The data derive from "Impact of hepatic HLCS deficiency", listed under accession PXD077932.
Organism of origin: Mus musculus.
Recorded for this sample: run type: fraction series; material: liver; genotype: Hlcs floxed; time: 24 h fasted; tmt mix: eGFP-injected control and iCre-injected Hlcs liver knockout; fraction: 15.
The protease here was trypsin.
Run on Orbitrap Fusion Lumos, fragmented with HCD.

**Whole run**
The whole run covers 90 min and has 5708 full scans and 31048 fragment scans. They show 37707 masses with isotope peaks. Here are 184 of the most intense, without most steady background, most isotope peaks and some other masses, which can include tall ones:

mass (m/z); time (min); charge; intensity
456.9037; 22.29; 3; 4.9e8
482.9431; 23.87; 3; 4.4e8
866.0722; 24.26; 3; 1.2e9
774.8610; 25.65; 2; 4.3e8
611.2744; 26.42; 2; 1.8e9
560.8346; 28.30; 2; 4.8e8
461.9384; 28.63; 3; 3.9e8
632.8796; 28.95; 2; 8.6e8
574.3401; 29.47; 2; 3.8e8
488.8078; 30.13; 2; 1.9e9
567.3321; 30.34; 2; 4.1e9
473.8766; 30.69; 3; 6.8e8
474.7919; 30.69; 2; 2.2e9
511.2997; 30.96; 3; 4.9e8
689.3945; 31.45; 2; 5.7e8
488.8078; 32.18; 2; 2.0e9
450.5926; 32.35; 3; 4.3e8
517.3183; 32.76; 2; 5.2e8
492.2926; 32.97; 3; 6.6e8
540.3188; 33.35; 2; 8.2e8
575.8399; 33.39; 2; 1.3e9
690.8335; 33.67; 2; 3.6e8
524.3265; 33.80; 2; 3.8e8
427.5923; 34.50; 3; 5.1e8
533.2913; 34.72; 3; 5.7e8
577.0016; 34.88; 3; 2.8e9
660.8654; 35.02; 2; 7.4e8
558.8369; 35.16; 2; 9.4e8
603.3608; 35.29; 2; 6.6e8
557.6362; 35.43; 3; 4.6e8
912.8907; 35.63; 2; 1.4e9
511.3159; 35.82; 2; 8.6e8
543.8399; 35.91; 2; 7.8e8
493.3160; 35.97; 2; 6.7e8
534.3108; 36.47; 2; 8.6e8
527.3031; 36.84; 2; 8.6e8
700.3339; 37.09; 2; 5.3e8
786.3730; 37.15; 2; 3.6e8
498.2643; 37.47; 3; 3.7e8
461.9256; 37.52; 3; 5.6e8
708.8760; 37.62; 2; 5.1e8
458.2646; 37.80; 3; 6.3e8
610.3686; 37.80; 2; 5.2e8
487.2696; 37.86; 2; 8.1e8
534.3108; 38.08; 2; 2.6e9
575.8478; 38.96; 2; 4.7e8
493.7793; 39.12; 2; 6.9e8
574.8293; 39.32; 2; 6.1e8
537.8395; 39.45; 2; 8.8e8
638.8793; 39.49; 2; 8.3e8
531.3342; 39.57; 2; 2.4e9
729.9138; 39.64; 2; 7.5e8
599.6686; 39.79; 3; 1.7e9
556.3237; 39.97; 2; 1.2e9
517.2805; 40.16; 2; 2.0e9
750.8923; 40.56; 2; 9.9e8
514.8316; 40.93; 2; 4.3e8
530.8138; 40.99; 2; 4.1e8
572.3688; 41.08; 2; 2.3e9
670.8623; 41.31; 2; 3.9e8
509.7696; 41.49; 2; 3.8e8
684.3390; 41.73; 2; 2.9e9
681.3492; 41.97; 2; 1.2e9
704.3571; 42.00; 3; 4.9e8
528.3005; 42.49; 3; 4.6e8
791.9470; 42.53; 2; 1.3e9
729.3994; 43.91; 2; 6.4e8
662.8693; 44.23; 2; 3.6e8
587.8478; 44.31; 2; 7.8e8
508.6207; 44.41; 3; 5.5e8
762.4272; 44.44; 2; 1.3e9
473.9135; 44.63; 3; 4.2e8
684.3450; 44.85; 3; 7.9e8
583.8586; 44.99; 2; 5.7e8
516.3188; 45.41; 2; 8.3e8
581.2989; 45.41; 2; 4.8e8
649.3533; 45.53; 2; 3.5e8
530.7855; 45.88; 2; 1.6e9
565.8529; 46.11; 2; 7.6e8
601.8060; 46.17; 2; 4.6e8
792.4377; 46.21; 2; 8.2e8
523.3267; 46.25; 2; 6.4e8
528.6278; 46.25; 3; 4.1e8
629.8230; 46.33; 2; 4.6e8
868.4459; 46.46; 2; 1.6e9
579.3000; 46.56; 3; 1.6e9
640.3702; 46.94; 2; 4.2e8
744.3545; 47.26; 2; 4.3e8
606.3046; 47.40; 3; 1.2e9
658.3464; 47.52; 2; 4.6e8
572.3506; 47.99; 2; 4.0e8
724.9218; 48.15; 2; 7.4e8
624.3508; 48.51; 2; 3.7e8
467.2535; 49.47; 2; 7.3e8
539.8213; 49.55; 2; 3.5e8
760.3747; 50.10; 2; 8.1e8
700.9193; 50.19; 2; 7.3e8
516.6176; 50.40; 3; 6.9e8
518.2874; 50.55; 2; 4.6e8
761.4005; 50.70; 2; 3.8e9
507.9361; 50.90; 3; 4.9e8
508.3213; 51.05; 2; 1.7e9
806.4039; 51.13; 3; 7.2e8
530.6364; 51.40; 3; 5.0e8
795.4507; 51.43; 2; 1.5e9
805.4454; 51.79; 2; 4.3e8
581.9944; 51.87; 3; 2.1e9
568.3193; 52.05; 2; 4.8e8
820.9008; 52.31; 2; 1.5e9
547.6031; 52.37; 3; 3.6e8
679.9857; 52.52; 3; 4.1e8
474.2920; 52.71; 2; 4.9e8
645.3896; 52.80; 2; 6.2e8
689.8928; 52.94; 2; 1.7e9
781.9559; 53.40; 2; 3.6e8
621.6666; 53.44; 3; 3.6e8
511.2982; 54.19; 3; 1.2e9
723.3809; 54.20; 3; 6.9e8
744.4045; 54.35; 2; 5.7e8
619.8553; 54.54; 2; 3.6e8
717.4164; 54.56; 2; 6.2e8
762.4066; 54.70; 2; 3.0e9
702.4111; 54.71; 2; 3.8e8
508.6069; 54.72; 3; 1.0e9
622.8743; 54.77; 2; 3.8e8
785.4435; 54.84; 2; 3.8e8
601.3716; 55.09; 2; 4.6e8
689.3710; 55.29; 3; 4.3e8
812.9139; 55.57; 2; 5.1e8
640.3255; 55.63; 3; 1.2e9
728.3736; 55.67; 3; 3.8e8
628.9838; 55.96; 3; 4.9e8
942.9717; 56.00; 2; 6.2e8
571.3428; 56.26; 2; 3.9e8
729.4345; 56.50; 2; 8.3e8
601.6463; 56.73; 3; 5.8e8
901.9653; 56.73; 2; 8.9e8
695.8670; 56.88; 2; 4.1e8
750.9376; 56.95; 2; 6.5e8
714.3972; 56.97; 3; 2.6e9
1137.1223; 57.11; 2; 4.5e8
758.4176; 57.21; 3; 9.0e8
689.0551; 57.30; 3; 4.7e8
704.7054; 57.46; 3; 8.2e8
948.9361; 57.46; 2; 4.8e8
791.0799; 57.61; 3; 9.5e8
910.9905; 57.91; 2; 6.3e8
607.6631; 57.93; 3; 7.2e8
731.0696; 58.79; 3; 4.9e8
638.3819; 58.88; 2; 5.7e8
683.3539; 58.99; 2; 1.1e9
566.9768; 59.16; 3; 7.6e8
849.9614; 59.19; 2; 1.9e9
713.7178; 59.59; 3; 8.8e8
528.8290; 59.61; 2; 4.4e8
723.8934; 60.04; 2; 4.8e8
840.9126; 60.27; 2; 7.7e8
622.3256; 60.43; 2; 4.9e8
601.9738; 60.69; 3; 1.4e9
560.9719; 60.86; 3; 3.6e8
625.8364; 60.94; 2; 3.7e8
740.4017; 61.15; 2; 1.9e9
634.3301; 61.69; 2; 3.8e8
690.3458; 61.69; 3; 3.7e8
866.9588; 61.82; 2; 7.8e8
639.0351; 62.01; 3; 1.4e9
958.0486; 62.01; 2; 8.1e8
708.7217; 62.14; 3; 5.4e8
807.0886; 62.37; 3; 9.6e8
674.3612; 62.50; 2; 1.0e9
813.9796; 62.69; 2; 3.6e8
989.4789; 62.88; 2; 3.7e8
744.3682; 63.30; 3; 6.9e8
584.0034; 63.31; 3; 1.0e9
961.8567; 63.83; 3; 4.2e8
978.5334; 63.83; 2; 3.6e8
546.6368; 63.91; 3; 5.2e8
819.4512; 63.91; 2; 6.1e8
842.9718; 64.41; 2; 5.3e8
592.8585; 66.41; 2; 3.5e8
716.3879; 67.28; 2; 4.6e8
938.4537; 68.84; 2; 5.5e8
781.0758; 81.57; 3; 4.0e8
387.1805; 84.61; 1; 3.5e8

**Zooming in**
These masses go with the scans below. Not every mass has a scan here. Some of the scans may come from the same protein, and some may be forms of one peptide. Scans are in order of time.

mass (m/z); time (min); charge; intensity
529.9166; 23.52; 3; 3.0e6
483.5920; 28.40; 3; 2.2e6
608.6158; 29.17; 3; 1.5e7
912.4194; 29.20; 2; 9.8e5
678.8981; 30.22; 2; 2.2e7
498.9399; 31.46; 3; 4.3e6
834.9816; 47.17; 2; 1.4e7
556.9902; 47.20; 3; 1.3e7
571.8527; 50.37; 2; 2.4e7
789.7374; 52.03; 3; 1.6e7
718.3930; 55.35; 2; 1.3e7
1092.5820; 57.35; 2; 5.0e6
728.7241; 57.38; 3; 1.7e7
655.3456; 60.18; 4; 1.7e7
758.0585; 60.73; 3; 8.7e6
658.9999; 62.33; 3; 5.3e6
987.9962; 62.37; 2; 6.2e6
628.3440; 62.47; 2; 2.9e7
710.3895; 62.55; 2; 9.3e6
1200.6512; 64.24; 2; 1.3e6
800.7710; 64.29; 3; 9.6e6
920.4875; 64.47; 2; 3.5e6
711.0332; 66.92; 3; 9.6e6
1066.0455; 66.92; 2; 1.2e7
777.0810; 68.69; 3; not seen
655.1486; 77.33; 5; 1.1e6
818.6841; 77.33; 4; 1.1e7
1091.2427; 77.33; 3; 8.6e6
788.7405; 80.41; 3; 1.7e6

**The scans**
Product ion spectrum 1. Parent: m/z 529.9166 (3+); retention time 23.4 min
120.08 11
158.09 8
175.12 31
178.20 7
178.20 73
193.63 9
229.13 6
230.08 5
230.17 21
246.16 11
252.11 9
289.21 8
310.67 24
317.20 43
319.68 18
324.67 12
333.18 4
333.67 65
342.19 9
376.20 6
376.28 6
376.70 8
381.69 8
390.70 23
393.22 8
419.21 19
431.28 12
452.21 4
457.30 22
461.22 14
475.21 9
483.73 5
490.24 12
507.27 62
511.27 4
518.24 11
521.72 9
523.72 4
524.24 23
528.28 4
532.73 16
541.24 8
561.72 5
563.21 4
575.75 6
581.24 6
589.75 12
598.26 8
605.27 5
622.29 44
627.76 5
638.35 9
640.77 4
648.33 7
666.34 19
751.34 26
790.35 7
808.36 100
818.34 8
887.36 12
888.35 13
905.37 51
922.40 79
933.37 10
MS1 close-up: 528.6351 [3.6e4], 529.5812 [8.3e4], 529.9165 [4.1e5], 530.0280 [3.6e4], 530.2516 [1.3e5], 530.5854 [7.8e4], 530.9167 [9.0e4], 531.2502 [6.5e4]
Interpreted peaks:
mz,ion
175.12,y1 +R
246.16,y2 +A
393.22,y3 +F
507.27,y4 +N
622.29,y5 +D
751.34,y6 +E
808.36,y7 +G
922.40,y8 +N
317.20,b1 +[TMT6plex]-S
666.34,b4 +PDH
333.67,b4++
390.70,b5++ +N
419.21,b6++ +G
483.73,b7++ +E
541.24,b8++ +D
598.26,b9++ +N
158.09,y1-NH3
229.13,y2-NH3
376.20,y3-NH3
490.24,y4-NH3
605.27,y5-NH3
790.35,y7-H2O
905.37,y8-NH3
521.72,y9-NH3++
627.76,y11-NH3++
511.27,b3-H2O
648.33,b4-H2O
324.67,b4-H2O++
381.69,b5-H2O++
475.21,b7-NH3++
532.73,b8-NH3++
589.75,b9-NH3++
289.21,a1
638.35,a4
524.24,p-NH3+++
230.08,DN internal
252.11,HN internal
120.08,immonium F
230.17,cleaved tag
Top candidate: [TMT6plex]-SPDHNGEDNFAR (very high)
Source protein: Tyrosine-protein phosphatase non-receptor type 12 (Ptpn12, P35831)

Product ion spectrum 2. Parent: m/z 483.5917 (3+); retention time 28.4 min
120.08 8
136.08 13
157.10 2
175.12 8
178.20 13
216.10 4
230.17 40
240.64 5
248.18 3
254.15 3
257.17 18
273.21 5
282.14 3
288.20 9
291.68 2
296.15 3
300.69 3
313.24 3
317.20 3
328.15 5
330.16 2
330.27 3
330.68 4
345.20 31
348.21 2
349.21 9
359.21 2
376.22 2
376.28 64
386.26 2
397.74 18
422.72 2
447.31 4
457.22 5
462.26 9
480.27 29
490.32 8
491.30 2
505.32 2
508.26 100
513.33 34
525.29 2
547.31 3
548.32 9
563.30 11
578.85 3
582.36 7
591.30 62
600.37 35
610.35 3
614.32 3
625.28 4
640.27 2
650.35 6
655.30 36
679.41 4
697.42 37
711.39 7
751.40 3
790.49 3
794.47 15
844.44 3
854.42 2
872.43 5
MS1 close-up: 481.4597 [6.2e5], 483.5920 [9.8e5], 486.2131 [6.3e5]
Interpreted peaks:
mz,ion
376.28,y1 +K[TMT6plex]
513.33,y2 +H
257.17,y2++
600.37,y3 +S
300.69,y3++
697.42,y4 +P
349.21,y4++
794.47,y5 +P
397.74,y5++
345.20,b1 +[TMT6plex]-D
508.26,b2 +Y
655.30,b3 +M[Oxidation]
582.36,y3-H2O
291.68,y3-H2O++
679.41,y4-H2O
591.30,b3-CH4SO
872.43,b6-CH4SO
317.20,a1
480.27,a2
462.26,p-CH4SO+++
282.14,PPS internal
136.08,immonium Y
230.17,cleaved tag
Top candidate: [TMT6plex]-DYM[Oxidation]PPSHK[TMT6plex] (very high)
Source protein: Indoleamine 2,3-dioxygenase 2 (Ido2, Q8R0V5)

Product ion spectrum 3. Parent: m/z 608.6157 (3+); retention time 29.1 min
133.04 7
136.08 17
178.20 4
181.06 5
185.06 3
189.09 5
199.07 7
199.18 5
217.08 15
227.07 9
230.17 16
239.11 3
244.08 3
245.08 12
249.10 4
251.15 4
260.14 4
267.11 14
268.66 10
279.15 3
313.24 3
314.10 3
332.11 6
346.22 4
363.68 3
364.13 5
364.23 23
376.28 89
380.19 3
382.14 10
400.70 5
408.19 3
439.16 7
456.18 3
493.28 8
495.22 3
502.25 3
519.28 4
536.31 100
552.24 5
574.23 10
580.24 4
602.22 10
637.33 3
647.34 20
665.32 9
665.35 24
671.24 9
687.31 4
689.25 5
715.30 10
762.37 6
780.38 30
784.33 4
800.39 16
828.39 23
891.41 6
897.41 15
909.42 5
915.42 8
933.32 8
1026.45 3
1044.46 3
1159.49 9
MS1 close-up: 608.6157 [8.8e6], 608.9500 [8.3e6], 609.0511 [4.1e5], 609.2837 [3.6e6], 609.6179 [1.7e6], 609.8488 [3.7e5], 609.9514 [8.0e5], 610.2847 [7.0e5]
Interpreted peaks:
mz,ion
376.28,y1 +K[TMT6plex]
536.31,y2 +C[Carbamidomethyl]
268.66,y2++
665.35,y3 +E
780.38,y4 +D
909.42,y5 +E
364.23,b3 +IIH
493.28,b4 +E
665.32,b6 +DG
828.39,b7 +Y
915.42,b8 +S
1044.46,b9 +E
1159.49,b10 +D
519.28,y2-NH3
260.14,y2-NH3++
647.34,y3-H2O
762.37,y4-H2O
891.41,y5-H2O
346.22,b3-H2O
897.41,b8-H2O
1026.45,b9-H2O
199.18,a2
637.33,a6
800.39,a7
189.09,SE-CO internal
199.07,SE-H2O internal
217.08,SE internal
227.07,ED-H2O internal
239.11,HE-CO internal
245.08,ED internal
249.10,HE-H2O internal
251.15,IH internal
267.11,HE internal
314.10,SED-H2O internal
332.11,SED internal
364.13,HED-H2O internal
380.19,IHE internal
382.14,HED internal
439.16,HEDG internal
495.22,IHED internal
133.04,immonium C(cam)
136.08,immonium Y
230.17,cleaved tag
Top candidate: IIHEDGYSEDEC[Carbamidomethyl]K[TMT6plex] (very high)
Source protein: Guanine nucleotide-binding protein G(i) subunit alpha-3 (Gnai3, Q9DC51)

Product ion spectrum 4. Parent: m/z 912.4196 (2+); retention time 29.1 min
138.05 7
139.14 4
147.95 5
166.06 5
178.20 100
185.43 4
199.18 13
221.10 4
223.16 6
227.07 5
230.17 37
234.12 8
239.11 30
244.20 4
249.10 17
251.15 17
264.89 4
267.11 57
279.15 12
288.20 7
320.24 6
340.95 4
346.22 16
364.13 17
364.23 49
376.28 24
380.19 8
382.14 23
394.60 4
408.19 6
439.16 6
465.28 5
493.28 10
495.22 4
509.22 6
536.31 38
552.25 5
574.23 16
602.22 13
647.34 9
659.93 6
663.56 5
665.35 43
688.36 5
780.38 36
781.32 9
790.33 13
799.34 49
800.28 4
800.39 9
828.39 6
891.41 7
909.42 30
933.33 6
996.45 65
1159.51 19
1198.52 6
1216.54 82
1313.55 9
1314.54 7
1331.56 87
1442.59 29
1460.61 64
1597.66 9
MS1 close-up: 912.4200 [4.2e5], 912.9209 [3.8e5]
Same neutral mass as scan 3, in a different charge state and at about the same time. The peaks in common include scan 3's b3, b4, b7, y1, y2, y3, y4 and y5.
Interpreted peaks:
mz,ion
376.28,y1 +K[TMT6plex]
536.31,y2 +C[Carbamidomethyl]
665.35,y3 +E
780.38,y4 +D
909.42,y5 +E
996.45,y6 +S
1159.51,y7 +Y
1216.54,y8 +G
1331.56,y9 +D
1460.61,y10 +E
1597.66,y11 +H
799.34,y11++
364.23,b3 +IIH
493.28,b4 +E
828.39,b7 +DGY
647.34,y3-H2O
891.41,y5-H2O
1198.52,y8-H2O
1313.55,y9-H2O
1314.54,y9-NH3
1442.59,y10-H2O
790.33,y11-H2O++
346.22,b3-H2O
199.18,a2
465.28,a4
800.39,a7
223.16,IH-CO internal
239.11,HE-CO internal
249.10,HE-H2O internal
251.15,IH internal
267.11,HE internal
364.13,HED-H2O internal
380.19,IHE internal
382.14,HED internal
439.16,HEDG internal
495.22,IHED internal
230.17,cleaved tag
Top candidate: IIHEDGYSEDEC[Carbamidomethyl]K[TMT6plex] (very high)
Source protein: Guanine nucleotide-binding protein G(i) subunit alpha-3 (Gnai3, Q9DC51)

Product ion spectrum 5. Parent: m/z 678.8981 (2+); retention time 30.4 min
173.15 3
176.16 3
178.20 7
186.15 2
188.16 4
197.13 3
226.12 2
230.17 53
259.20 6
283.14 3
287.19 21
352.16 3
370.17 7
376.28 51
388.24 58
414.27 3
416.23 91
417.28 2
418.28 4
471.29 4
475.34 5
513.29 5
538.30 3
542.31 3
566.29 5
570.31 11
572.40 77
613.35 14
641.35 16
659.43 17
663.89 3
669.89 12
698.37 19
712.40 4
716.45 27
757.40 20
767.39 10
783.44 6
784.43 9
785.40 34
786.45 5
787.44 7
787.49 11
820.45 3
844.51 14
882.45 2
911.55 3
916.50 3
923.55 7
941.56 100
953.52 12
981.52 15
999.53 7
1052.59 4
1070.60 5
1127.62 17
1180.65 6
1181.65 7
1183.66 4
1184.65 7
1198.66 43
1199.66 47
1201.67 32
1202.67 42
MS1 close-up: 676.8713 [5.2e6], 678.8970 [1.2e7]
Interpreted peaks:
mz,ion
376.28,y1 +K[TMT6plex]
475.34,y2 +V
572.40,y3 +P
659.43,y4 +S
716.45,y5 +G
787.49,y6 +A
844.51,y7 +G
941.56,y8 +P
471.29,y8++
1070.60,y9 +E
287.19,b1 +[TMT6plex]-G
416.23,b2 +E
513.29,b3 +P
570.31,b4 +G
641.35,b5 +A
698.37,b6 +G
785.40,b7 +S
882.45,b8 +P
981.52,b9 +V
923.55,y8-H2O
1052.59,y9-H2O
767.39,b7-H2O
259.20,a1
388.24,a2
542.31,a4
613.35,a5
757.40,a7
953.52,a9
669.89,p-H2O++
197.13,PV internal
226.12,PGA internal
283.14,PGAG internal
370.17,PGAGS internal
230.17,cleaved tag
Top candidate: [TMT6plex]-GEPGAGSPVK[TMT6plex] (very high)
Source protein: 5-oxoprolinase (Oplah, Q8K010)

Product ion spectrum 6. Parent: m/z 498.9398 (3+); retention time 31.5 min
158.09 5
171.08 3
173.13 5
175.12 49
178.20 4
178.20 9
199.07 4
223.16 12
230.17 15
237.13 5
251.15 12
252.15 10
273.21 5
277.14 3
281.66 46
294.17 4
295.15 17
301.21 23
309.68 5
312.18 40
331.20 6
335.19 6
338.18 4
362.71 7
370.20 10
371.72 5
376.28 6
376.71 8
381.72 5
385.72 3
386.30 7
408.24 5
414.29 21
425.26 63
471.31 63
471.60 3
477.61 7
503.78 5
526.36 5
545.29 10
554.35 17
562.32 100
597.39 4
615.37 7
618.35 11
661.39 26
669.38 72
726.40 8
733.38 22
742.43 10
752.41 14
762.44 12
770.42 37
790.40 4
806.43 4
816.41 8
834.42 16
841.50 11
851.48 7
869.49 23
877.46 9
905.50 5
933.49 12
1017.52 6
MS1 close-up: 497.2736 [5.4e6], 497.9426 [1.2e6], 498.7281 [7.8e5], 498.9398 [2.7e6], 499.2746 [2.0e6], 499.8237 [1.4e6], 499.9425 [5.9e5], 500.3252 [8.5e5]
Interpreted peaks:
mz,ion
175.12,y1 +R
312.18,y2 +H
425.26,y3 +I
562.32,y4 +H
281.66,y4++
661.39,y5 +V
331.20,y5++
762.44,y6 +T
381.72,y6++
877.46,y7 +D
301.21,b1 +[TMT6plex]-A
414.29,b2 +L
471.31,b3 +G
618.35,b4 +M[Oxidation]
733.38,b5 +D
834.42,b6 +T
933.49,b7 +V
158.09,y1-NH3
294.17,y2-H2O
295.15,y2-NH3
408.24,y3-NH3
545.29,y4-NH3
1017.52,y9-CH4SO
554.35,b4-CH4SO
669.38,b5-CH4SO
770.42,b6-CH4SO
816.41,b6-H2O
869.49,b7-CH4SO
273.21,a1
386.30,a2
806.43,a6
905.50,a7
477.61,p-CH4SO+++
223.16,HI-CO internal
237.13,VH internal
251.15,HI internal
338.18,TVH internal
230.17,cleaved tag
Top candidate: [TMT6plex]-ALGM[Oxidation]DTVHIHR (very high)
Source protein: 5-oxoprolinase (Oplah, Q8K010)

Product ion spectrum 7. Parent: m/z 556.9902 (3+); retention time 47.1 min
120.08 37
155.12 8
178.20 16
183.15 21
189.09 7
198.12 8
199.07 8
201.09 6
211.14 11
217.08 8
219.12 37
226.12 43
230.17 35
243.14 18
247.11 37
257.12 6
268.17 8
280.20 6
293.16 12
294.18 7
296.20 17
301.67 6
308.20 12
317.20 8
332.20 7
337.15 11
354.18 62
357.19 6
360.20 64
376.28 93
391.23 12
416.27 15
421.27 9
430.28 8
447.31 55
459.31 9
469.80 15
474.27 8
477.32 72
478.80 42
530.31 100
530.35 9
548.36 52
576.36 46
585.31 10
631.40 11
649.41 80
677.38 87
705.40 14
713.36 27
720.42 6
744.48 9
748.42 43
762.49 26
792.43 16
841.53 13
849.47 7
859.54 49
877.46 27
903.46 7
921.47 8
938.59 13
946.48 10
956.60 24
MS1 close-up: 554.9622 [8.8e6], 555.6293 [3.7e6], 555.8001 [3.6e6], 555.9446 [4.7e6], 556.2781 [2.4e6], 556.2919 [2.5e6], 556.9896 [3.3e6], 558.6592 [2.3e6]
Interpreted peaks:
mz,ion
376.28,y1 +K[TMT6plex]
477.32,y2 +T
548.36,y3 +A
649.41,y4 +T
762.49,y5 +L
859.54,y6 +P
430.28,y6++
956.60,y7 +P
478.80,y7++
247.11,b2 +M[Oxidation]V
360.20,b3 +I
585.31,b5 +PQ
713.36,b6 +Q
459.31,y2-H2O
530.35,y3-H2O
631.40,y4-H2O
744.48,y5-H2O
841.53,y6-H2O
421.27,y6-H2O++
938.59,y7-H2O
469.80,y7-H2O++
296.20,b3-CH4SO
219.12,a2
332.20,a3
183.15,IP-CO internal
198.12,PQ-CO internal
211.14,IP internal
226.12,PQ internal
257.12,QQ internal
308.20,PPL internal
354.18,PQQ internal
230.17,cleaved tag
Top candidate: M[Oxidation]VIPQQPPLTATK[TMT6plex] (very high)
Source protein: Lipoma-preferred partner homolog (Lpp, Q8BFW7)

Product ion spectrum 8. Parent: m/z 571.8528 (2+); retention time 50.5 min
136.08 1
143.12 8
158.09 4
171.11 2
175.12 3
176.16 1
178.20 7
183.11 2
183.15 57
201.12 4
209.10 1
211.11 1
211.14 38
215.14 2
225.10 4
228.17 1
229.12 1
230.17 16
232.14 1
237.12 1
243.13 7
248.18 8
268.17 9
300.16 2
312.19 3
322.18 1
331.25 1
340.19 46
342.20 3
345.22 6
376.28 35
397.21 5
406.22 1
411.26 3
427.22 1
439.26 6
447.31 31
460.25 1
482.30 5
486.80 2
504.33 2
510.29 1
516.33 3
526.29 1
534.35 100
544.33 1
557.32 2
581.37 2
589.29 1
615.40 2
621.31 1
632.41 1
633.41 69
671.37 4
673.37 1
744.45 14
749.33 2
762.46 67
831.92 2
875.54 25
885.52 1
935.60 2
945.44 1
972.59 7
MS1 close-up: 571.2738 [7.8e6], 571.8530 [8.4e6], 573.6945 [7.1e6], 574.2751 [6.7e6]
Interpreted peaks:
mz,ion
376.28,y1 +K[TMT6plex]
447.31,y2 +A
534.35,y3 +S
633.41,y4 +V
762.46,y5 +E
875.54,y6 +L
972.59,y7 +P
486.80,y7++
171.11,b2 +GL
268.17,b3 +P
510.29,b5 +LE
516.33,y3-H2O
615.40,y4-H2O
744.45,y5-H2O
143.12,a2
482.30,a5
183.15,LP-CO internal
201.12,EV-CO internal
211.11,EV-H2O internal
211.14,LP internal
215.14,LE-CO internal
229.12,EV internal
243.13,LE internal
322.18,PLE-H2O internal
340.19,PLE internal
342.20,LEV internal
439.26,PLEV internal
526.29,PLEVS internal
230.17,cleaved tag
Top candidate: GLPLEVSAK[TMT6plex] (very high)
Source protein: 5-oxoprolinase (Oplah, Q8K010)

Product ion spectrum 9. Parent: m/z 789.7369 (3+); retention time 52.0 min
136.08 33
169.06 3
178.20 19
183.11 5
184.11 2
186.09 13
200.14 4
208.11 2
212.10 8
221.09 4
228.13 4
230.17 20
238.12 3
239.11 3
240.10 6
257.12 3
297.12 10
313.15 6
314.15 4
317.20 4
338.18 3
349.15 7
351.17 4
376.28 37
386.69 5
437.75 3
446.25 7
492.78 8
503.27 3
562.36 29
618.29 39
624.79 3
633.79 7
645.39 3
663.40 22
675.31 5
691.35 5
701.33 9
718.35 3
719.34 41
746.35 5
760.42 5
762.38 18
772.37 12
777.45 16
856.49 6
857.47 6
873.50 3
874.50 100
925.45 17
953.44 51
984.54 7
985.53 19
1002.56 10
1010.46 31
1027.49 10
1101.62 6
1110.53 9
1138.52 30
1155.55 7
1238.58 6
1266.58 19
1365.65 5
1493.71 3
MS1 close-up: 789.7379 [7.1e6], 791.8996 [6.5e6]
Interpreted peaks:
mz,ion
376.28,y1 +K[TMT6plex]
562.36,y2 +W
663.40,y3 +T
777.45,y4 +N
874.50,y5 +P
437.75,y5++
1002.56,y6 +Q
1101.62,y7 +V
317.20,b1 +[TMT6plex]-S
446.25,b2 +E
503.27,b3 +G
618.29,b4 +D
719.34,b5 +T
953.44,b7 +AY
1010.46,b8 +G
1138.52,b9 +Q
1266.58,b10 +Q
1365.65,b11 +V
1493.71,b12 +Q
645.39,y3-H2O
760.42,y4-NH3
856.49,y5-H2O
857.47,y5-NH3
984.54,y6-H2O
985.53,y6-NH3
492.78,y6-H2O++
701.33,b5-H2O
772.37,b6-H2O
691.35,a5
925.45,a7
1110.53,a9
1238.58,a10
184.11,PN-CO internal
186.09,GQ internal
200.14,QV-CO internal
212.10,PN internal
221.09,YG internal
228.13,QV internal
257.12,QQ internal
313.15,PNT internal
314.15,GQQ internal
349.15,YGQ internal
136.08,immonium Y
230.17,cleaved tag
Top candidate: [TMT6plex]-SEGDTAYGQQVQPNTWK[TMT6plex] (very high)
Source protein: Lipoma-preferred partner homolog (Lpp, Q8BFW7)

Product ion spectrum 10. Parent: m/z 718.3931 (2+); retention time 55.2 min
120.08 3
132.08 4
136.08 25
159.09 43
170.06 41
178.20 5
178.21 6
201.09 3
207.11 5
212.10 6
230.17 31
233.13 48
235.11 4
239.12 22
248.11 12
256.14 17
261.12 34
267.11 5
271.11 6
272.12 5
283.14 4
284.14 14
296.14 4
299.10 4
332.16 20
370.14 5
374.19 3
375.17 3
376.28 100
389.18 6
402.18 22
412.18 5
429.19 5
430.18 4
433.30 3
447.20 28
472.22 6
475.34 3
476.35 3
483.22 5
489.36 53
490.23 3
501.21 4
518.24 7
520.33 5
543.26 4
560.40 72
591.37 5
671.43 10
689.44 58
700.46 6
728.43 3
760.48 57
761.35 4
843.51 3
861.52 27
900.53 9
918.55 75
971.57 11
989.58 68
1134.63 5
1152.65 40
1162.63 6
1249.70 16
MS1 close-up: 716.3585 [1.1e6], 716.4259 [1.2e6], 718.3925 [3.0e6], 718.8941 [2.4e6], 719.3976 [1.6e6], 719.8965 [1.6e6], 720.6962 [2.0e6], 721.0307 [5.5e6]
Interpreted peaks:
mz,ion
376.28,y1 +K[TMT6plex]
489.36,y2 +I
560.40,y3 +A
689.44,y4 +E
760.48,y5 +A
861.52,y6 +T
918.55,y7 +G
989.58,y8 +A
1152.65,y9 +Y
1249.70,y10 +P
284.14,b2 +WP
447.20,b3 +Y
518.24,b4 +A
671.43,y4-H2O
843.51,y6-H2O
900.53,y7-H2O
971.57,y8-H2O
1134.63,y9-H2O
429.19,b3-H2O
256.14,a2
201.09,AE internal
207.11,YA-CO internal
233.13,PY-CO internal
235.11,YA internal
261.12,PY internal
272.12,AEA internal
332.16,PYA internal
389.18,PYAG internal
490.23,PYAGT internal
136.08,immonium Y
159.09,immonium W
230.17,cleaved tag
Top candidate: WPYAGTAEAIK[TMT6plex] (very high)
Source protein: Glutamine amidotransferase-like class 1 domain-containing protein 3, mitochondrial (Gatd3, Q9D172)

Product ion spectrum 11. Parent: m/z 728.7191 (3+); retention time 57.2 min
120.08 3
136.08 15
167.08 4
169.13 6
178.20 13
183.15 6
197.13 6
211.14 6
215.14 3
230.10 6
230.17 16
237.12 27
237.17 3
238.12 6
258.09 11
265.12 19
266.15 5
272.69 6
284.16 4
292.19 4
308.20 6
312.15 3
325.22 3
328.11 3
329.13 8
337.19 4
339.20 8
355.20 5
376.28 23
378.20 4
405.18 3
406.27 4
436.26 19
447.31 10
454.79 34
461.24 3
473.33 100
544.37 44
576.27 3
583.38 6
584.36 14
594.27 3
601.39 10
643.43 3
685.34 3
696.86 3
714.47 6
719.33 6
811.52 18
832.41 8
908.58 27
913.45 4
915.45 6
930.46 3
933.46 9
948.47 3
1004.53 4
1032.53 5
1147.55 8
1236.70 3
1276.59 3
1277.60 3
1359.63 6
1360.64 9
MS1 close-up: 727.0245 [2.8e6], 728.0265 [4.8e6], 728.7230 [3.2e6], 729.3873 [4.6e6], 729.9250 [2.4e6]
Interpreted peaks:
mz,ion
376.28,y1 +K[TMT6plex]
473.33,y2 +P
237.17,y2++
601.39,y3 +Q
714.47,y4 +L
811.52,y5 +P
406.27,y5++
908.58,y6 +P
454.79,y6++
1236.70,y9 +PC[Carbamidomethyl]A
265.12,b2 +TY
378.20,b3 +I
594.27,b5 +TD
948.47,b9
1276.59,b12 +PC[Carbamidomethyl]A
583.38,y3-H2O
584.36,y3-NH3
461.24,b4-H2O
576.27,b5-H2O
930.46,b9-H2O
237.12,a2
169.13,PV-CO internal
183.15,PL-CO internal
197.13,PV internal
211.14,PL internal
215.14,IT internal
230.10,PC[Carbamidomethyl]-CO internal
258.09,PC[Carbamidomethyl] internal
266.15,APP internal
284.16,PVS internal
308.20,PPL internal
312.15,DPV internal
329.13,APC[Carbamidomethyl] internal
339.20,PLQ internal
355.20,PVSA internal
436.26,PPLQ internal
136.08,immonium Y
230.17,cleaved tag
1277.60,b12 isotope
Top candidate: TYITDPVSAPC[Carbamidomethyl]APPLQPK[TMT6plex] (high)
Source protein: Lipoma-preferred partner homolog (Lpp, Q8BFW7)

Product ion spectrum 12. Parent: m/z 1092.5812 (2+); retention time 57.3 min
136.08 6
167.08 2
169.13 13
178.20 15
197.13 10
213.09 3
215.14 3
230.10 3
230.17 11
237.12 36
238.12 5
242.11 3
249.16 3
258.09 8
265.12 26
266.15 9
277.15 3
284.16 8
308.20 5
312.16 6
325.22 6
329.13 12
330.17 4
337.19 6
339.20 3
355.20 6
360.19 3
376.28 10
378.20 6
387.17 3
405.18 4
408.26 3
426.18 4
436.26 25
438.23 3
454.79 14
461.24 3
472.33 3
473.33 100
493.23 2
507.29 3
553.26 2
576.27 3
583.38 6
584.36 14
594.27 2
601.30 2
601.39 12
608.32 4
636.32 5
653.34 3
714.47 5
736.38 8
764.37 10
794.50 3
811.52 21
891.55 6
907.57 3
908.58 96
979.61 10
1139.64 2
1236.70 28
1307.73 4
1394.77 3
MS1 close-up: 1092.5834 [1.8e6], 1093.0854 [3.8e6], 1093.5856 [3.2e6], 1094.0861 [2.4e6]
Same neutral mass as scan 11, at another charge and at about the same time. The peaks in common include scan 11's b5, y1, y2, y3, y4, y5, y6 and y9.
Interpreted peaks:
mz,ion
376.28,y1 +K[TMT6plex]
473.33,y2 +P
601.39,y3 +Q
714.47,y4 +L
811.52,y5 +P
908.58,y6 +P
979.61,y7 +A
1139.64,y8 +C[Carbamidomethyl]
1236.70,y9 +P
1307.73,y10 +A
1394.77,y11 +S
265.12,b2 +TY
378.20,b3 +I
594.27,b5 +TD
583.38,y3-H2O
584.36,y3-NH3
794.50,y5-NH3
891.55,y6-NH3
360.19,b3-H2O
461.24,b4-H2O
576.27,b5-H2O
237.12,a2
169.13,PV-CO internal
197.13,PV internal
213.09,DP internal
215.14,IT internal
230.10,PC[Carbamidomethyl]-CO internal
249.16,YI-CO internal
258.09,PC[Carbamidomethyl] internal
266.15,APP internal
277.15,YI internal
284.16,PVS internal
308.20,PPL internal
312.16,DPV internal
329.13,APC[Carbamidomethyl] internal
330.17,ITD internal
339.20,PLQ internal
355.20,PVSA internal
426.18,PC[Carbamidomethyl]AP internal
436.26,PPLQ internal
493.23,YITD internal
636.32,PC[Carbamidomethyl]APPL internal
136.08,immonium Y
230.17,cleaved tag
Top candidate: TYITDPVSAPC[Carbamidomethyl]APPLQPK[TMT6plex] (very high)
Source protein: Lipoma-preferred partner homolog (Lpp, Q8BFW7)

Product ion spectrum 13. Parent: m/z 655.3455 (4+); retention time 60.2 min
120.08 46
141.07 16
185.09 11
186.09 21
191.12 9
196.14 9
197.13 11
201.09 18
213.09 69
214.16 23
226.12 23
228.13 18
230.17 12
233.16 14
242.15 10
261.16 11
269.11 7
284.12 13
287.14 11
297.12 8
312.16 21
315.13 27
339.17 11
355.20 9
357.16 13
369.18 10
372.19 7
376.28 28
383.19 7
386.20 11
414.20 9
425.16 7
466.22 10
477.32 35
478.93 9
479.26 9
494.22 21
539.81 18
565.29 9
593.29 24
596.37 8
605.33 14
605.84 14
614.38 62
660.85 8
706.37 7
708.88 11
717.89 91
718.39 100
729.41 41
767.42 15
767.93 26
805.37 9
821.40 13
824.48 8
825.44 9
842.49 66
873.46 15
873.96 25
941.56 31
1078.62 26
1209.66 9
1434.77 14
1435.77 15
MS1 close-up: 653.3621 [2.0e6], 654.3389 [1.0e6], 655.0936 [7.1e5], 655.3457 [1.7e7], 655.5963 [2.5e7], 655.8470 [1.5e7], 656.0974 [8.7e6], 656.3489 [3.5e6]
Interpreted peaks:
mz,ion
376.28,y1 +K[TMT6plex]
477.32,y2 +T
614.38,y3 +H
729.41,y4 +D
842.49,y5 +I
941.56,y6 +V
1078.62,y7 +H
539.81,y7++
1209.66,y8 +M
605.33,y8++
1434.77,y10 +PQ
717.89,y10++
478.93,y10+++
767.42,y11++ +V
186.09,b3 +GGA
315.13,b4 +E
414.20,b5 +V
596.37,y3-H2O
824.48,y5-H2O
660.85,y9-NH3++
708.88,y10-H2O++
297.12,b4-H2O
287.14,a4
386.20,a5
873.46,p+++
185.09,PD-CO internal
197.13,VP internal
201.09,AE internal
213.09,PD internal
214.16,QI-CO internal
226.12,PQ internal
228.13,VQ internal
233.16,IF-CO internal
242.15,QI internal
261.16,IF internal
269.11,MH internal
284.12,APD internal
312.16,PDV internal
357.16,PQM internal
383.19,APDV internal
494.22,PQMH internal
593.29,PQMHV internal
706.37,PQMHVI internal
120.08,immonium F
230.17,cleaved tag
479.26,y10+++ isotope
605.84,y8++ isotope
718.39,y10++ isotope
767.93,y11++ isotope
1435.77,y10 isotope
Top candidate: GGAEVQIFAPDVPQMHVIDHTK[TMT6plex] (very high)
Source protein: Glutamine amidotransferase-like class 1 domain-containing protein 3, mitochondrial (Gatd3, Q9D172)

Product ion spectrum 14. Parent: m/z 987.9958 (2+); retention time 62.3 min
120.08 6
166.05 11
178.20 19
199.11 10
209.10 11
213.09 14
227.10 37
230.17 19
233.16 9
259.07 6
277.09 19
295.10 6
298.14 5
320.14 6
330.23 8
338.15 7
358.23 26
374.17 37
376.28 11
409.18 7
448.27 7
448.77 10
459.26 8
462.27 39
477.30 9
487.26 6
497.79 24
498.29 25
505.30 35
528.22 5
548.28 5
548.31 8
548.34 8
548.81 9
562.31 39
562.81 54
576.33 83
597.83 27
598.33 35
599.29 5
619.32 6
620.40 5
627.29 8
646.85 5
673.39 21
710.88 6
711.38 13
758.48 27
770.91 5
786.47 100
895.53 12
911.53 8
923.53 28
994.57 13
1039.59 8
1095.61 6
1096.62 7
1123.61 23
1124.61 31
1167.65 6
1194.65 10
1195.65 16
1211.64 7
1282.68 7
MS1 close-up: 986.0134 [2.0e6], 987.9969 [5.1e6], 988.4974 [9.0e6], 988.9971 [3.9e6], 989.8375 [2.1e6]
Interpreted peaks:
mz,ion
166.05,y1 +M[Oxidation]
295.10,y2 +E
358.23,b1 +[TMT6plex]-Q
505.30,b2 +F
576.33,b3 +A
673.39,b4 +P
786.47,b5 +I
923.53,b6 +H
994.57,b7 +A
497.79,b7++
1123.61,b8 +E
562.31,b8++
1194.65,b9 +A
597.83,b9++
710.88,b11++ +PE
277.09,y2-H2O
330.23,a1
477.30,a2
548.34,a3
758.48,a5
895.53,a6
1095.61,a8
199.11,PE-CO internal
209.10,HA internal
227.10,PE internal
298.14,EAP internal
320.14,HAE-H2O internal
338.15,HAE internal
374.17,PEF internal
409.18,HAEA internal
487.26,PEFI internal
548.28,PIHAE internal
619.32,PIHAEA internal
120.08,immonium F
230.17,cleaved tag
498.29,b7++ isotope
562.81,b8++ isotope
598.33,b9++ isotope
1096.62,a8 isotope
1124.61,b8 isotope
Top candidate: [TMT6plex]-QFAPIHAEAPEFIEM[Oxidation] (very high)
Source protein: ATP synthase F(1) complex catalytic subunit beta, mitochondrial (Atp5f1b, P56480)

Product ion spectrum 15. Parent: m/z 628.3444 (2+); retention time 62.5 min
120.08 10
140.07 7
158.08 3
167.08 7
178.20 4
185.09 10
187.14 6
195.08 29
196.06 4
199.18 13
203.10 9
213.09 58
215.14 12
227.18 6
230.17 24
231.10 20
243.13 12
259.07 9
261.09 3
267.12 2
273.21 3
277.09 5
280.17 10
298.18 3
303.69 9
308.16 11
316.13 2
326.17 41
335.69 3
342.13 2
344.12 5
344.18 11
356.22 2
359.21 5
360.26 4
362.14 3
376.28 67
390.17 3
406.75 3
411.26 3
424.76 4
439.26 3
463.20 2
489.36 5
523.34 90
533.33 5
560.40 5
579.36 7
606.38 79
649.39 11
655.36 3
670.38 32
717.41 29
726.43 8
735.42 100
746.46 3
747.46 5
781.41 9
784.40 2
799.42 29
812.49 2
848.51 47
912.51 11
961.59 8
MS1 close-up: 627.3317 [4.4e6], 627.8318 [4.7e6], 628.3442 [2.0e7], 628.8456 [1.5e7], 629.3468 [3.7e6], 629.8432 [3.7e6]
Interpreted peaks:
mz,ion
376.28,y1 +K[TMT6plex]
523.34,y2 +F
670.38,y3 +M[Oxidation]
799.42,y4 +E
912.51,y5 +L
231.10,b2 +ET
344.18,b3 +L
606.38,y3-CH4SO
735.42,y4-CH4SO
781.41,y4-H2O
848.51,y5-CH4SO
961.59,y6-CH4SO
213.09,b2-H2O
326.17,b3-H2O
439.26,b4-H2O
203.10,a2
187.14,TL-CO internal
199.18,LL-CO internal
215.14,TL internal
227.18,LL internal
243.13,LE internal
259.07,EM[Oxidation]-H2O internal
277.09,EM[Oxidation] internal
356.22,LLE internal
390.17,LEM[Oxidation] internal
120.08,immonium F
230.17,cleaved tag
Top candidate: ETLLEM[Oxidation]FK[TMT6plex] (very high)
Source protein: Threonine--tRNA ligase 1, cytoplasmic (Tars1, Q9D0R2)

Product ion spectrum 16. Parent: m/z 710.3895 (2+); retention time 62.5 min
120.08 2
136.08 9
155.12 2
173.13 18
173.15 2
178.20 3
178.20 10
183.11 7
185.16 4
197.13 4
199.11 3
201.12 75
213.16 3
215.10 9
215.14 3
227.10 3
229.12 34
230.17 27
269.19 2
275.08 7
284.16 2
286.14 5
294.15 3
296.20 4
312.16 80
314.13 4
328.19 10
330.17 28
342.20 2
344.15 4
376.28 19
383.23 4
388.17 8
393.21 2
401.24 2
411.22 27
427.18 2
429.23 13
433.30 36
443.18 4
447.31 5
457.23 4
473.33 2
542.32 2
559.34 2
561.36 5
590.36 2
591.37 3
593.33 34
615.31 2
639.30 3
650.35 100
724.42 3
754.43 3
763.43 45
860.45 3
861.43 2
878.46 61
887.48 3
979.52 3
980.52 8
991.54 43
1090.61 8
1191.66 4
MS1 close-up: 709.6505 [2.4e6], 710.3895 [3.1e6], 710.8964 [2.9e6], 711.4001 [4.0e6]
Interpreted peaks:
mz,ion
376.28,y1 +K[TMT6plex]
433.30,y2 +G
593.33,y3 +C[Carbamidomethyl]
650.35,y4 +G
763.43,y5 +L
878.46,y6 +D
991.54,y7 +L
1090.61,y8 +V
1191.66,y9 +T
229.12,b2 +DI
330.17,b3 +T
429.23,b4 +V
542.32,b5 +L
860.45,y6-H2O
861.43,y6-NH3
312.16,b3-H2O
411.22,b4-H2O
201.12,a2
401.24,a4
185.16,VL-CO internal
197.13,IT-H2O internal
213.16,VL internal
215.14,IT internal
275.08,GC[Carbamidomethyl]G internal
286.14,DLG internal
328.19,VLD internal
342.20,LDL internal
388.17,LGC[Carbamidomethyl]G internal
230.17,cleaved tag
Top candidate: DITVLDLGC[Carbamidomethyl]GK[TMT6plex] (very high)
Source protein: mRNA cap guanine-N(7) methyltransferase (Rnmt, Q9D0L8)

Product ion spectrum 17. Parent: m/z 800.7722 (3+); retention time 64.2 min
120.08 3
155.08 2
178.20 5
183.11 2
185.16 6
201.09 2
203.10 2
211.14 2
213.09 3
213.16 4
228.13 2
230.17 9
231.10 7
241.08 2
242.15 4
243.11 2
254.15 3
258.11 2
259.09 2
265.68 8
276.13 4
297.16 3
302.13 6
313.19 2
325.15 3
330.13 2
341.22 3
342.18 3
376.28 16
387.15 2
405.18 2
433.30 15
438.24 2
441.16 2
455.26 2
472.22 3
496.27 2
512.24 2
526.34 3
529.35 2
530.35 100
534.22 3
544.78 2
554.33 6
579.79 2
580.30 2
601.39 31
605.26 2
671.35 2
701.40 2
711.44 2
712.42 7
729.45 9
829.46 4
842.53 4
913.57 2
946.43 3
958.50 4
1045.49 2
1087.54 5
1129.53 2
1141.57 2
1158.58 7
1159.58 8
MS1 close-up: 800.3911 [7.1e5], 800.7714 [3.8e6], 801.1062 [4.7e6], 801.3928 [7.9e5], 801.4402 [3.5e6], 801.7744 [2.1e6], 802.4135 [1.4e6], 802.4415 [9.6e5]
Interpreted peaks:
mz,ion
376.28,y1 +K[TMT6plex]
433.30,y2 +G
530.35,y3 +P
265.68,y3++
601.39,y4 +A
729.45,y5 +Q
842.53,y6 +L
913.57,y7 +A
213.16,b2 +LV
341.22,b3 +Q
455.26,b5 +GG
554.33,b6 +V
701.40,b7 +F
829.46,b8 +Q
958.50,b9 +E
1087.54,b10 +E
1158.58,b11 +A
712.42,y5-NH3
438.24,b5-NH3
185.16,a2
526.34,a6
155.08,PG internal
201.09,EA internal
203.10,TE-CO internal
213.09,TE-H2O internal
228.13,VQ internal
231.10,TE internal
241.08,EE-H2O internal
242.15,LQ internal
243.11,QGG internal
258.11,QE internal
259.09,EE internal
276.13,FQ internal
297.16,QAP internal
302.13,TEA internal
313.19,ALQ internal
330.13,EEA internal
342.18,VQGG internal
387.15,QEE internal
405.18,FQE internal
534.22,FQEE internal
120.08,immonium F
230.17,cleaved tag
1159.58,b11 isotope
Top candidate: LVQGGVFQEEAVTEALQAPGK[TMT6plex] (very high)
Source protein: 5-oxoprolinase (Oplah, Q8K010)

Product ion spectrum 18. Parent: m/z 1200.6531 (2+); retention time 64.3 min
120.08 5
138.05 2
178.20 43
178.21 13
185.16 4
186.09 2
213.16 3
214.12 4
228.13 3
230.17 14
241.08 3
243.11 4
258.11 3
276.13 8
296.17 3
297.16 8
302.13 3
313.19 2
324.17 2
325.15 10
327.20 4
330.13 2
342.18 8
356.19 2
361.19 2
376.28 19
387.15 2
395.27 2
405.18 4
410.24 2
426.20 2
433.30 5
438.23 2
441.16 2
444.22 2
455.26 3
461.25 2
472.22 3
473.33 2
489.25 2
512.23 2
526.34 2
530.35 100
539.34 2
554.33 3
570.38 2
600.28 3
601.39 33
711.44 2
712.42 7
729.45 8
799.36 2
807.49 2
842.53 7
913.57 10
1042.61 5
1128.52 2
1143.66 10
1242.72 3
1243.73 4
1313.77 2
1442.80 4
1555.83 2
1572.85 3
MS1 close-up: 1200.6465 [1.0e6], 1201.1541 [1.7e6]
Same neutral mass as scan 17, in a different charge state and at about the same time. Shared peaks include scan 17's b6, y1, y2, y3, y4, y5, y6 and y7.
Interpreted peaks:
mz,ion
376.28,y1 +K[TMT6plex]
433.30,y2 +G
530.35,y3 +P
601.39,y4 +A
729.45,y5 +Q
842.53,y6 +L
913.57,y7 +A
1042.61,y8 +E
1143.66,y9 +T
1242.72,y10 +V
1313.77,y11 +A
1442.80,y12 +E
213.16,b2 +LV
455.26,b5 +QGG
554.33,b6 +V
712.42,y5-NH3
438.23,b5-NH3
185.16,a2
526.34,a6
186.09,QG internal
214.12,GGV internal
228.13,VQ internal
243.11,QGG internal
258.11,QE internal
276.13,FQ internal
297.16,QAP internal
302.13,TEA internal
313.19,ALQ internal
330.13,EEA internal
342.18,VQGG internal
361.19,GGVF internal
387.15,QEE internal
405.18,FQE internal
410.24,LQAP internal
120.08,immonium F
230.17,cleaved tag
1243.73,y10 isotope
Top candidate: LVQGGVFQEEAVTEALQAPGK[TMT6plex] (very high)
Source protein: 5-oxoprolinase (Oplah, Q8K010)

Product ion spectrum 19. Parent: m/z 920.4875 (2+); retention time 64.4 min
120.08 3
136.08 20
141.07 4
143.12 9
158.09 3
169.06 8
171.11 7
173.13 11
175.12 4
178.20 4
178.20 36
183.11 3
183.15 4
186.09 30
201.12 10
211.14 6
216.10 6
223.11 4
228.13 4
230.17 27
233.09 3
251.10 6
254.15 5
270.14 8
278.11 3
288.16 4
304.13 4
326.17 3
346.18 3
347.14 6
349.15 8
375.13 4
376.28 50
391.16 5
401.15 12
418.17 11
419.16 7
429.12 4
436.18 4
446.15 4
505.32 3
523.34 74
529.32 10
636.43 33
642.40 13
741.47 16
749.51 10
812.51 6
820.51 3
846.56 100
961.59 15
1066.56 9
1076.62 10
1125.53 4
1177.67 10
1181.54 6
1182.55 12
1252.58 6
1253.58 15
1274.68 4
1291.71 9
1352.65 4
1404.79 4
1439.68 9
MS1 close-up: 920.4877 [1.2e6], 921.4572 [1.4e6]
Interpreted peaks:
mz,ion
376.28,y1 +K[TMT6plex]
523.34,y2 +F
636.43,y3 +I
749.51,y4 +L
846.56,y5 +P
961.59,y6 +D
1076.62,y7 +D
1177.67,y8 +T
1291.71,y9 +N
1404.79,y10 +L
186.09,b2 +AN
349.15,b3 +Y
436.18,b4 +S
1274.68,y9-NH3
169.06,b2-NH3
418.17,b4-H2O
419.16,b4-NH3
158.09,a2
173.13,SL-CO internal
183.11,SL-H2O internal
183.15,PL-CO internal
201.12,SL internal
211.14,PL internal
216.10,NT internal
223.11,YS-CO internal
228.13,LN internal
233.09,YS-H2O internal
251.10,YS internal
278.11,NY internal
326.17,DPL internal
446.15,NTDD internal
120.08,immonium F
136.08,immonium Y
230.17,cleaved tag
Top candidate: ANYSLNTDDPLIFK[TMT6plex] (very high)
Source protein: Adenosine deaminase (Ada, P03958)

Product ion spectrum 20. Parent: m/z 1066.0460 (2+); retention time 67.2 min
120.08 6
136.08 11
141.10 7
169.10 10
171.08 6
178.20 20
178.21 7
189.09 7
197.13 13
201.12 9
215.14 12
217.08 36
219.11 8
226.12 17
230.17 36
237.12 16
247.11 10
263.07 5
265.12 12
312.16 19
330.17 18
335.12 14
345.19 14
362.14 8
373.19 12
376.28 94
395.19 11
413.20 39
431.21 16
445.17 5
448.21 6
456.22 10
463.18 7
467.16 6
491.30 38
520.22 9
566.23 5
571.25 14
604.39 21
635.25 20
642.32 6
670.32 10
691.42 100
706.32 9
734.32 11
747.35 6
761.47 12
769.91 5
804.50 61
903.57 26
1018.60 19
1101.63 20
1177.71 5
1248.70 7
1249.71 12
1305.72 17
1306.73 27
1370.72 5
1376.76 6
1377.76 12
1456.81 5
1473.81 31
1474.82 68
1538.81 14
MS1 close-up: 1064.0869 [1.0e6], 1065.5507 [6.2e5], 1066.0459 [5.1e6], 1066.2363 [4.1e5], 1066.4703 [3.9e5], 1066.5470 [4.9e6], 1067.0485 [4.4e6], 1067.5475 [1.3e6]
Interpreted peaks:
mz,ion
376.28,y1 +K[TMT6plex]
491.30,y2 +D
604.39,y3 +I
691.42,y4 +S
804.50,y5 +I
903.57,y6 +V
1018.60,y7 +D
217.08,b2 +TD
330.17,b3 +I
431.21,b4 +T
1101.63,y8-CH4SO
1248.70,y9-CH4SO
1305.72,y10-CH4SO
1376.76,y11-CH4SO
1473.81,y12-CH4SO
312.16,b3-H2O
413.20,b4-H2O
189.09,a2
141.10,PA-CO internal
169.10,PA internal
197.13,IT-H2O internal
201.12,IS internal
215.14,IT internal
226.12,PAG internal
237.12,TY-CO internal
247.11,TY-H2O internal
263.07,M[Oxidation]D internal
265.12,TY internal
362.14,M[Oxidation]DV internal
373.19,PAGF internal
467.16,GFM[Oxidation]D internal
520.22,PAGFM[Oxidation] internal
635.25,PAGFM[Oxidation]D internal
120.08,immonium F
136.08,immonium Y
230.17,cleaved tag
Top candidate: TDITYPAGFM[Oxidation]DVISIDK[TMT6plex] (very high)
Source protein: Small ribosomal subunit protein eS4 (Rps4x, P62702)

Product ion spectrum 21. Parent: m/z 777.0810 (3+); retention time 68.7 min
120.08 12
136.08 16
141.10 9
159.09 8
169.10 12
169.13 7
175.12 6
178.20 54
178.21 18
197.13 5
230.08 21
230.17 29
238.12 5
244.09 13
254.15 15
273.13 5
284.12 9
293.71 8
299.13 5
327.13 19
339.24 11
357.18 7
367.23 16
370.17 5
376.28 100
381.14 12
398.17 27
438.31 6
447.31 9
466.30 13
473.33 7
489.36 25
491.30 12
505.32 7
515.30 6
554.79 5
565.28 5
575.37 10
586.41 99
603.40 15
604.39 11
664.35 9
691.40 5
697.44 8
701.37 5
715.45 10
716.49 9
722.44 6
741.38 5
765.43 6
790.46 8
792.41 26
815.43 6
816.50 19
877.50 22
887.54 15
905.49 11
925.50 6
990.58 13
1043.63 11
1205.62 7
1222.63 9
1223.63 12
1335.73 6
Interpreted peaks:
mz,ion
376.28,y1 +K[TMT6plex]
489.36,y2 +L
586.41,y3 +P
293.71,y3++
715.45,y4 +E
816.50,y5 +T
887.54,y6 +A
1043.63,y8 +GV
1335.73,y10 +YE
230.08,b2 +DN
327.13,b3 +P
398.17,b4 +A
697.44,y4-H2O
381.14,b4-NH3
299.13,a3
370.17,a4
141.10,PA-CO internal
169.10,PA internal
169.13,PV-CO internal
197.13,PV internal
254.15,PVG internal
357.18,EGVA internal
367.23,PVGL internal
466.30,PVGLV internal
136.08,immonium Y
230.17,cleaved tag
Top candidate: DNPAMPVGLVYEGVATEPLK[TMT6plex] (very high)
Source protein: Indoleamine 2,3-dioxygenase 2 (Ido2, Q8R0V5)

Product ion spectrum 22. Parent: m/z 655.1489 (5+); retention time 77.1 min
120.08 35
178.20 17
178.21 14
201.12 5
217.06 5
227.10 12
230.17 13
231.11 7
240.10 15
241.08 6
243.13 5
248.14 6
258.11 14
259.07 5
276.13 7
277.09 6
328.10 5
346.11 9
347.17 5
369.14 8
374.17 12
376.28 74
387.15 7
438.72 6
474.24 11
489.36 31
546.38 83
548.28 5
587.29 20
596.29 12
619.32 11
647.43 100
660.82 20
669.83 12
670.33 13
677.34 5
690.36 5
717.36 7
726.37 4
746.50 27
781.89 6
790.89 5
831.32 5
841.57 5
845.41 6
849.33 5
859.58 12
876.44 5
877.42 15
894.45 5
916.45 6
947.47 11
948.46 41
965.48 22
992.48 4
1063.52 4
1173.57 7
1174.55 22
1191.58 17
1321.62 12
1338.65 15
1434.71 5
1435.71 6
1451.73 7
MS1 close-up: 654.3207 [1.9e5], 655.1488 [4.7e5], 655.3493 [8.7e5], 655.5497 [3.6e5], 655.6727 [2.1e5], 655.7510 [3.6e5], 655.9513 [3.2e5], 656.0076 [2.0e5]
Interpreted peaks:
mz,ion
376.28,y1 +K[TMT6plex]
489.36,y2 +I
546.38,y3 +G
647.43,y4 +T
746.50,y5 +V
859.58,y6 +L
276.13,b2 +QF
347.17,b3 +A
894.45,b8
965.48,b9 +A
1191.58,b11 +PE
596.29,b11++
1338.65,b12 +F
669.83,b12++
1451.73,b13 +I
726.37,b13++
790.89,b14++ +E
841.57,y6-H2O
677.34,b6-NH3
876.44,b8-H2O
877.42,b8-NH3
438.72,b8-H2O++
947.47,b9-H2O
948.46,b9-NH3
474.24,b9-H2O++
1173.57,b11-H2O
1174.55,b11-NH3
587.29,b11-H2O++
1321.62,b12-NH3
660.82,b12-H2O++
1434.71,b13-NH3
717.36,b13-H2O++
781.89,b14-H2O++
248.14,a2
201.12,VT internal
227.10,PE internal
240.10,EQ-H2O internal
243.13,IE internal
258.11,EQ internal
259.07,EM[Oxidation]-H2O internal
277.09,EM[Oxidation] internal
369.14,EQE-H2O internal
374.17,PEF internal
387.15,EQE internal
548.28,PIHAE internal
619.32,PIHAEA internal
120.08,immonium F
230.17,cleaved tag
670.33,b12++ isotope
1435.71,b13-NH3 isotope
Top candidate: QFAPIHAEAPEFIEM[Oxidation]SVEQEILVTGIK[TMT6plex] (very high)
Source protein: ATP synthase F(1) complex catalytic subunit beta, mitochondrial (Atp5f1b, P56480)

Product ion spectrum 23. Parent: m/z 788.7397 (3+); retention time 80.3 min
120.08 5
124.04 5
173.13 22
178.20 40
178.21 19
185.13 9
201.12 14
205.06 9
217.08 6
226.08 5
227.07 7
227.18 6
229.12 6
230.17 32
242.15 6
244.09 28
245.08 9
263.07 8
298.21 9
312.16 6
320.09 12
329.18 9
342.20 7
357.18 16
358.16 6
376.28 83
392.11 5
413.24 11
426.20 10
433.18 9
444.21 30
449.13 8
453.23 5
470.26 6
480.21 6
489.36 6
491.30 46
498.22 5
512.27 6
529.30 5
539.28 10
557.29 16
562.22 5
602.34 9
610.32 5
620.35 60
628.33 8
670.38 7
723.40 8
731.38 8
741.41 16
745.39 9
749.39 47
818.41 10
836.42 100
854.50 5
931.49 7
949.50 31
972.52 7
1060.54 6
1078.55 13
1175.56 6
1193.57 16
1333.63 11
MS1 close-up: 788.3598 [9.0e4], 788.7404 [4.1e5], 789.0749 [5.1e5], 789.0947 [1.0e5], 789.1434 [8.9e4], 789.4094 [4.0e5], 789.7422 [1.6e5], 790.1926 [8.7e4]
Interpreted peaks:
mz,ion
376.28,y1 +K[TMT6plex]
491.30,y2 +D
620.35,y3 +E
749.39,y4 +E
836.42,y5 +S
949.50,y6 +L
1078.55,y7 +E
1193.57,y8 +D
201.12,b2 +SL
329.18,b3 +Q
444.21,b4 +D
557.29,b5 +I
670.38,b6 +I
741.41,b7 +A
854.50,b8 +I
602.34,y3-H2O
731.38,y4-H2O
818.41,y5-H2O
931.49,y6-H2O
1060.54,y7-H2O
1175.56,y8-H2O
1333.63,y10-CH4SO
312.16,b3-NH3
426.20,b4-H2O
539.28,b5-H2O
723.40,b7-H2O
173.13,a2
529.30,a5
185.13,IA internal
205.06,GM[Oxidation] internal
217.08,SE internal
227.07,DE-H2O internal
227.18,II internal
229.12,DI internal
242.15,LQ internal
244.09,QD internal
245.08,DE internal
263.07,M[Oxidation]D internal
298.21,IIA internal
320.09,GM[Oxidation]D internal
342.20,DII internal
357.18,LQD internal
358.16,DEL internal
392.11,M[Oxidation]DE internal
413.24,DIIA internal
433.18,LGM[Oxidation]D internal
449.13,GM[Oxidation]DE internal
470.26,LQDI internal
230.17,cleaved tag
Top candidate: SLQDIIAILGM[Oxidation]DELSEEDK[TMT6plex] (very high)
Source protein: ATP synthase F(1) complex catalytic subunit beta, mitochondrial (Atp5f1b, P56480)

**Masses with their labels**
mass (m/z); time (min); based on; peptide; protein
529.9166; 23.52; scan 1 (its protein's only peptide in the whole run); [TMT6plex]-SPDHNGEDNFAR; Ptpn12 (rests on one peptide)
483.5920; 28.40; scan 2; [TMT6plex]-DYM[Oxidation]PPSHK[TMT6plex]; Ido2
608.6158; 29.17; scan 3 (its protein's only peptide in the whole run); IIHEDGYSEDEC[Carbamidomethyl]K[TMT6plex]; Gnai3 (rests on one peptide)
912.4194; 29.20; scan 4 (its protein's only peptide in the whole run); IIHEDGYSEDEC[Carbamidomethyl]K[TMT6plex]; Gnai3 (rests on one peptide)
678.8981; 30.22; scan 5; [TMT6plex]-GEPGAGSPVK[TMT6plex]; Oplah
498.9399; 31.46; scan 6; [TMT6plex]-ALGM[Oxidation]DTVHIHR; Oplah
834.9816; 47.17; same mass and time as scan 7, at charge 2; M[Oxidation]VIPQQPPLTATK[TMT6plex]; Lpp
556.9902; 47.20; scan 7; M[Oxidation]VIPQQPPLTATK[TMT6plex]; Lpp
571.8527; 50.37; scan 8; GLPLEVSAK[TMT6plex]; Oplah
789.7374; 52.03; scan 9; [TMT6plex]-SEGDTAYGQQVQPNTWK[TMT6plex]; Lpp
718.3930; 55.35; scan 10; WPYAGTAEAIK[TMT6plex]; Gatd3
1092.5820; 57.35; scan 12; TYITDPVSAPC[Carbamidomethyl]APPLQPK[TMT6plex]; Lpp
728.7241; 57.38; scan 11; TYITDPVSAPC[Carbamidomethyl]APPLQPK[TMT6plex]; Lpp
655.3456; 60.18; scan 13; GGAEVQIFAPDVPQMHVIDHTK[TMT6plex]; Gatd3
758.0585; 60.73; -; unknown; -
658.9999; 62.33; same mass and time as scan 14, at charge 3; [TMT6plex]-QFAPIHAEAPEFIEM[Oxidation]; Atp5f1b
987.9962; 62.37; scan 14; [TMT6plex]-QFAPIHAEAPEFIEM[Oxidation]; Atp5f1b
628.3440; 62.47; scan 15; ETLLEM[Oxidation]FK[TMT6plex]; Tars1
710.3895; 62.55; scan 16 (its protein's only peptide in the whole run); DITVLDLGC[Carbamidomethyl]GK[TMT6plex]; Rnmt (rests on one peptide)
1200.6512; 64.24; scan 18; LVQGGVFQEEAVTEALQAPGK[TMT6plex]; Oplah
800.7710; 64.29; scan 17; LVQGGVFQEEAVTEALQAPGK[TMT6plex]; Oplah
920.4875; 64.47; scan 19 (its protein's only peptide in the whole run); ANYSLNTDDPLIFK[TMT6plex]; Ada (rests on one peptide)
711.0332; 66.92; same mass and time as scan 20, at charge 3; TDITYPAGFM[Oxidation]DVISIDK[TMT6plex]; Rps4x
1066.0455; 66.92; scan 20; TDITYPAGFM[Oxidation]DVISIDK[TMT6plex]; Rps4x
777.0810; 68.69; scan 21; DNPAMPVGLVYEGVATEPLK[TMT6plex]; Ido2
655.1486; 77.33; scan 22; QFAPIHAEAPEFIEM[Oxidation]SVEQEILVTGIK[TMT6plex]; Atp5f1b
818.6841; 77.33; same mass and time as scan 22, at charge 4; QFAPIHAEAPEFIEM[Oxidation]SVEQEILVTGIK[TMT6plex]; Atp5f1b
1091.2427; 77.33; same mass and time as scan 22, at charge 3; QFAPIHAEAPEFIEM[Oxidation]SVEQEILVTGIK[TMT6plex]; Atp5f1b
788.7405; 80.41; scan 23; SLQDIIAILGM[Oxidation]DELSEEDK[TMT6plex]; Atp5f1b

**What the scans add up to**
- Scans 2 and 21: 2 peptides of Indoleamine 2,3-dioxygenase 2 (Ido2, Q8R0V5). These scans cover residues 243-262 and 298-305 of its 405 residues.
- Scans 5, 6, 8, 17 and 18: 4 peptides of 5-oxoprolinase (Oplah, Q8K010). These scans cover residues 145-154, 502-512, 886-906 and 979-987 of its 1288 residues.
- Scans 7, 9, 11 and 12: 3 peptides of Lipoma-preferred partner homolog (Lpp, Q8BFW7). These scans cover residues 165-177, 312-328 and 355-372 of its 613 residues.
- Scans 10 and 13: 2 peptides of Glutamine amidotransferase-like class 1 domain-containing protein 3, mitochondrial (Gatd3, Q9D172). These scans cover residues 71-92 and 202-212 of its 266 residues.
- Scans 14, 22 and 23: 3 peptides of ATP synthase F(1) complex catalytic subunit beta, mitochondrial (Atp5f1b, P56480). These scans cover residues 162-188 and 433-451 of its 529 residues.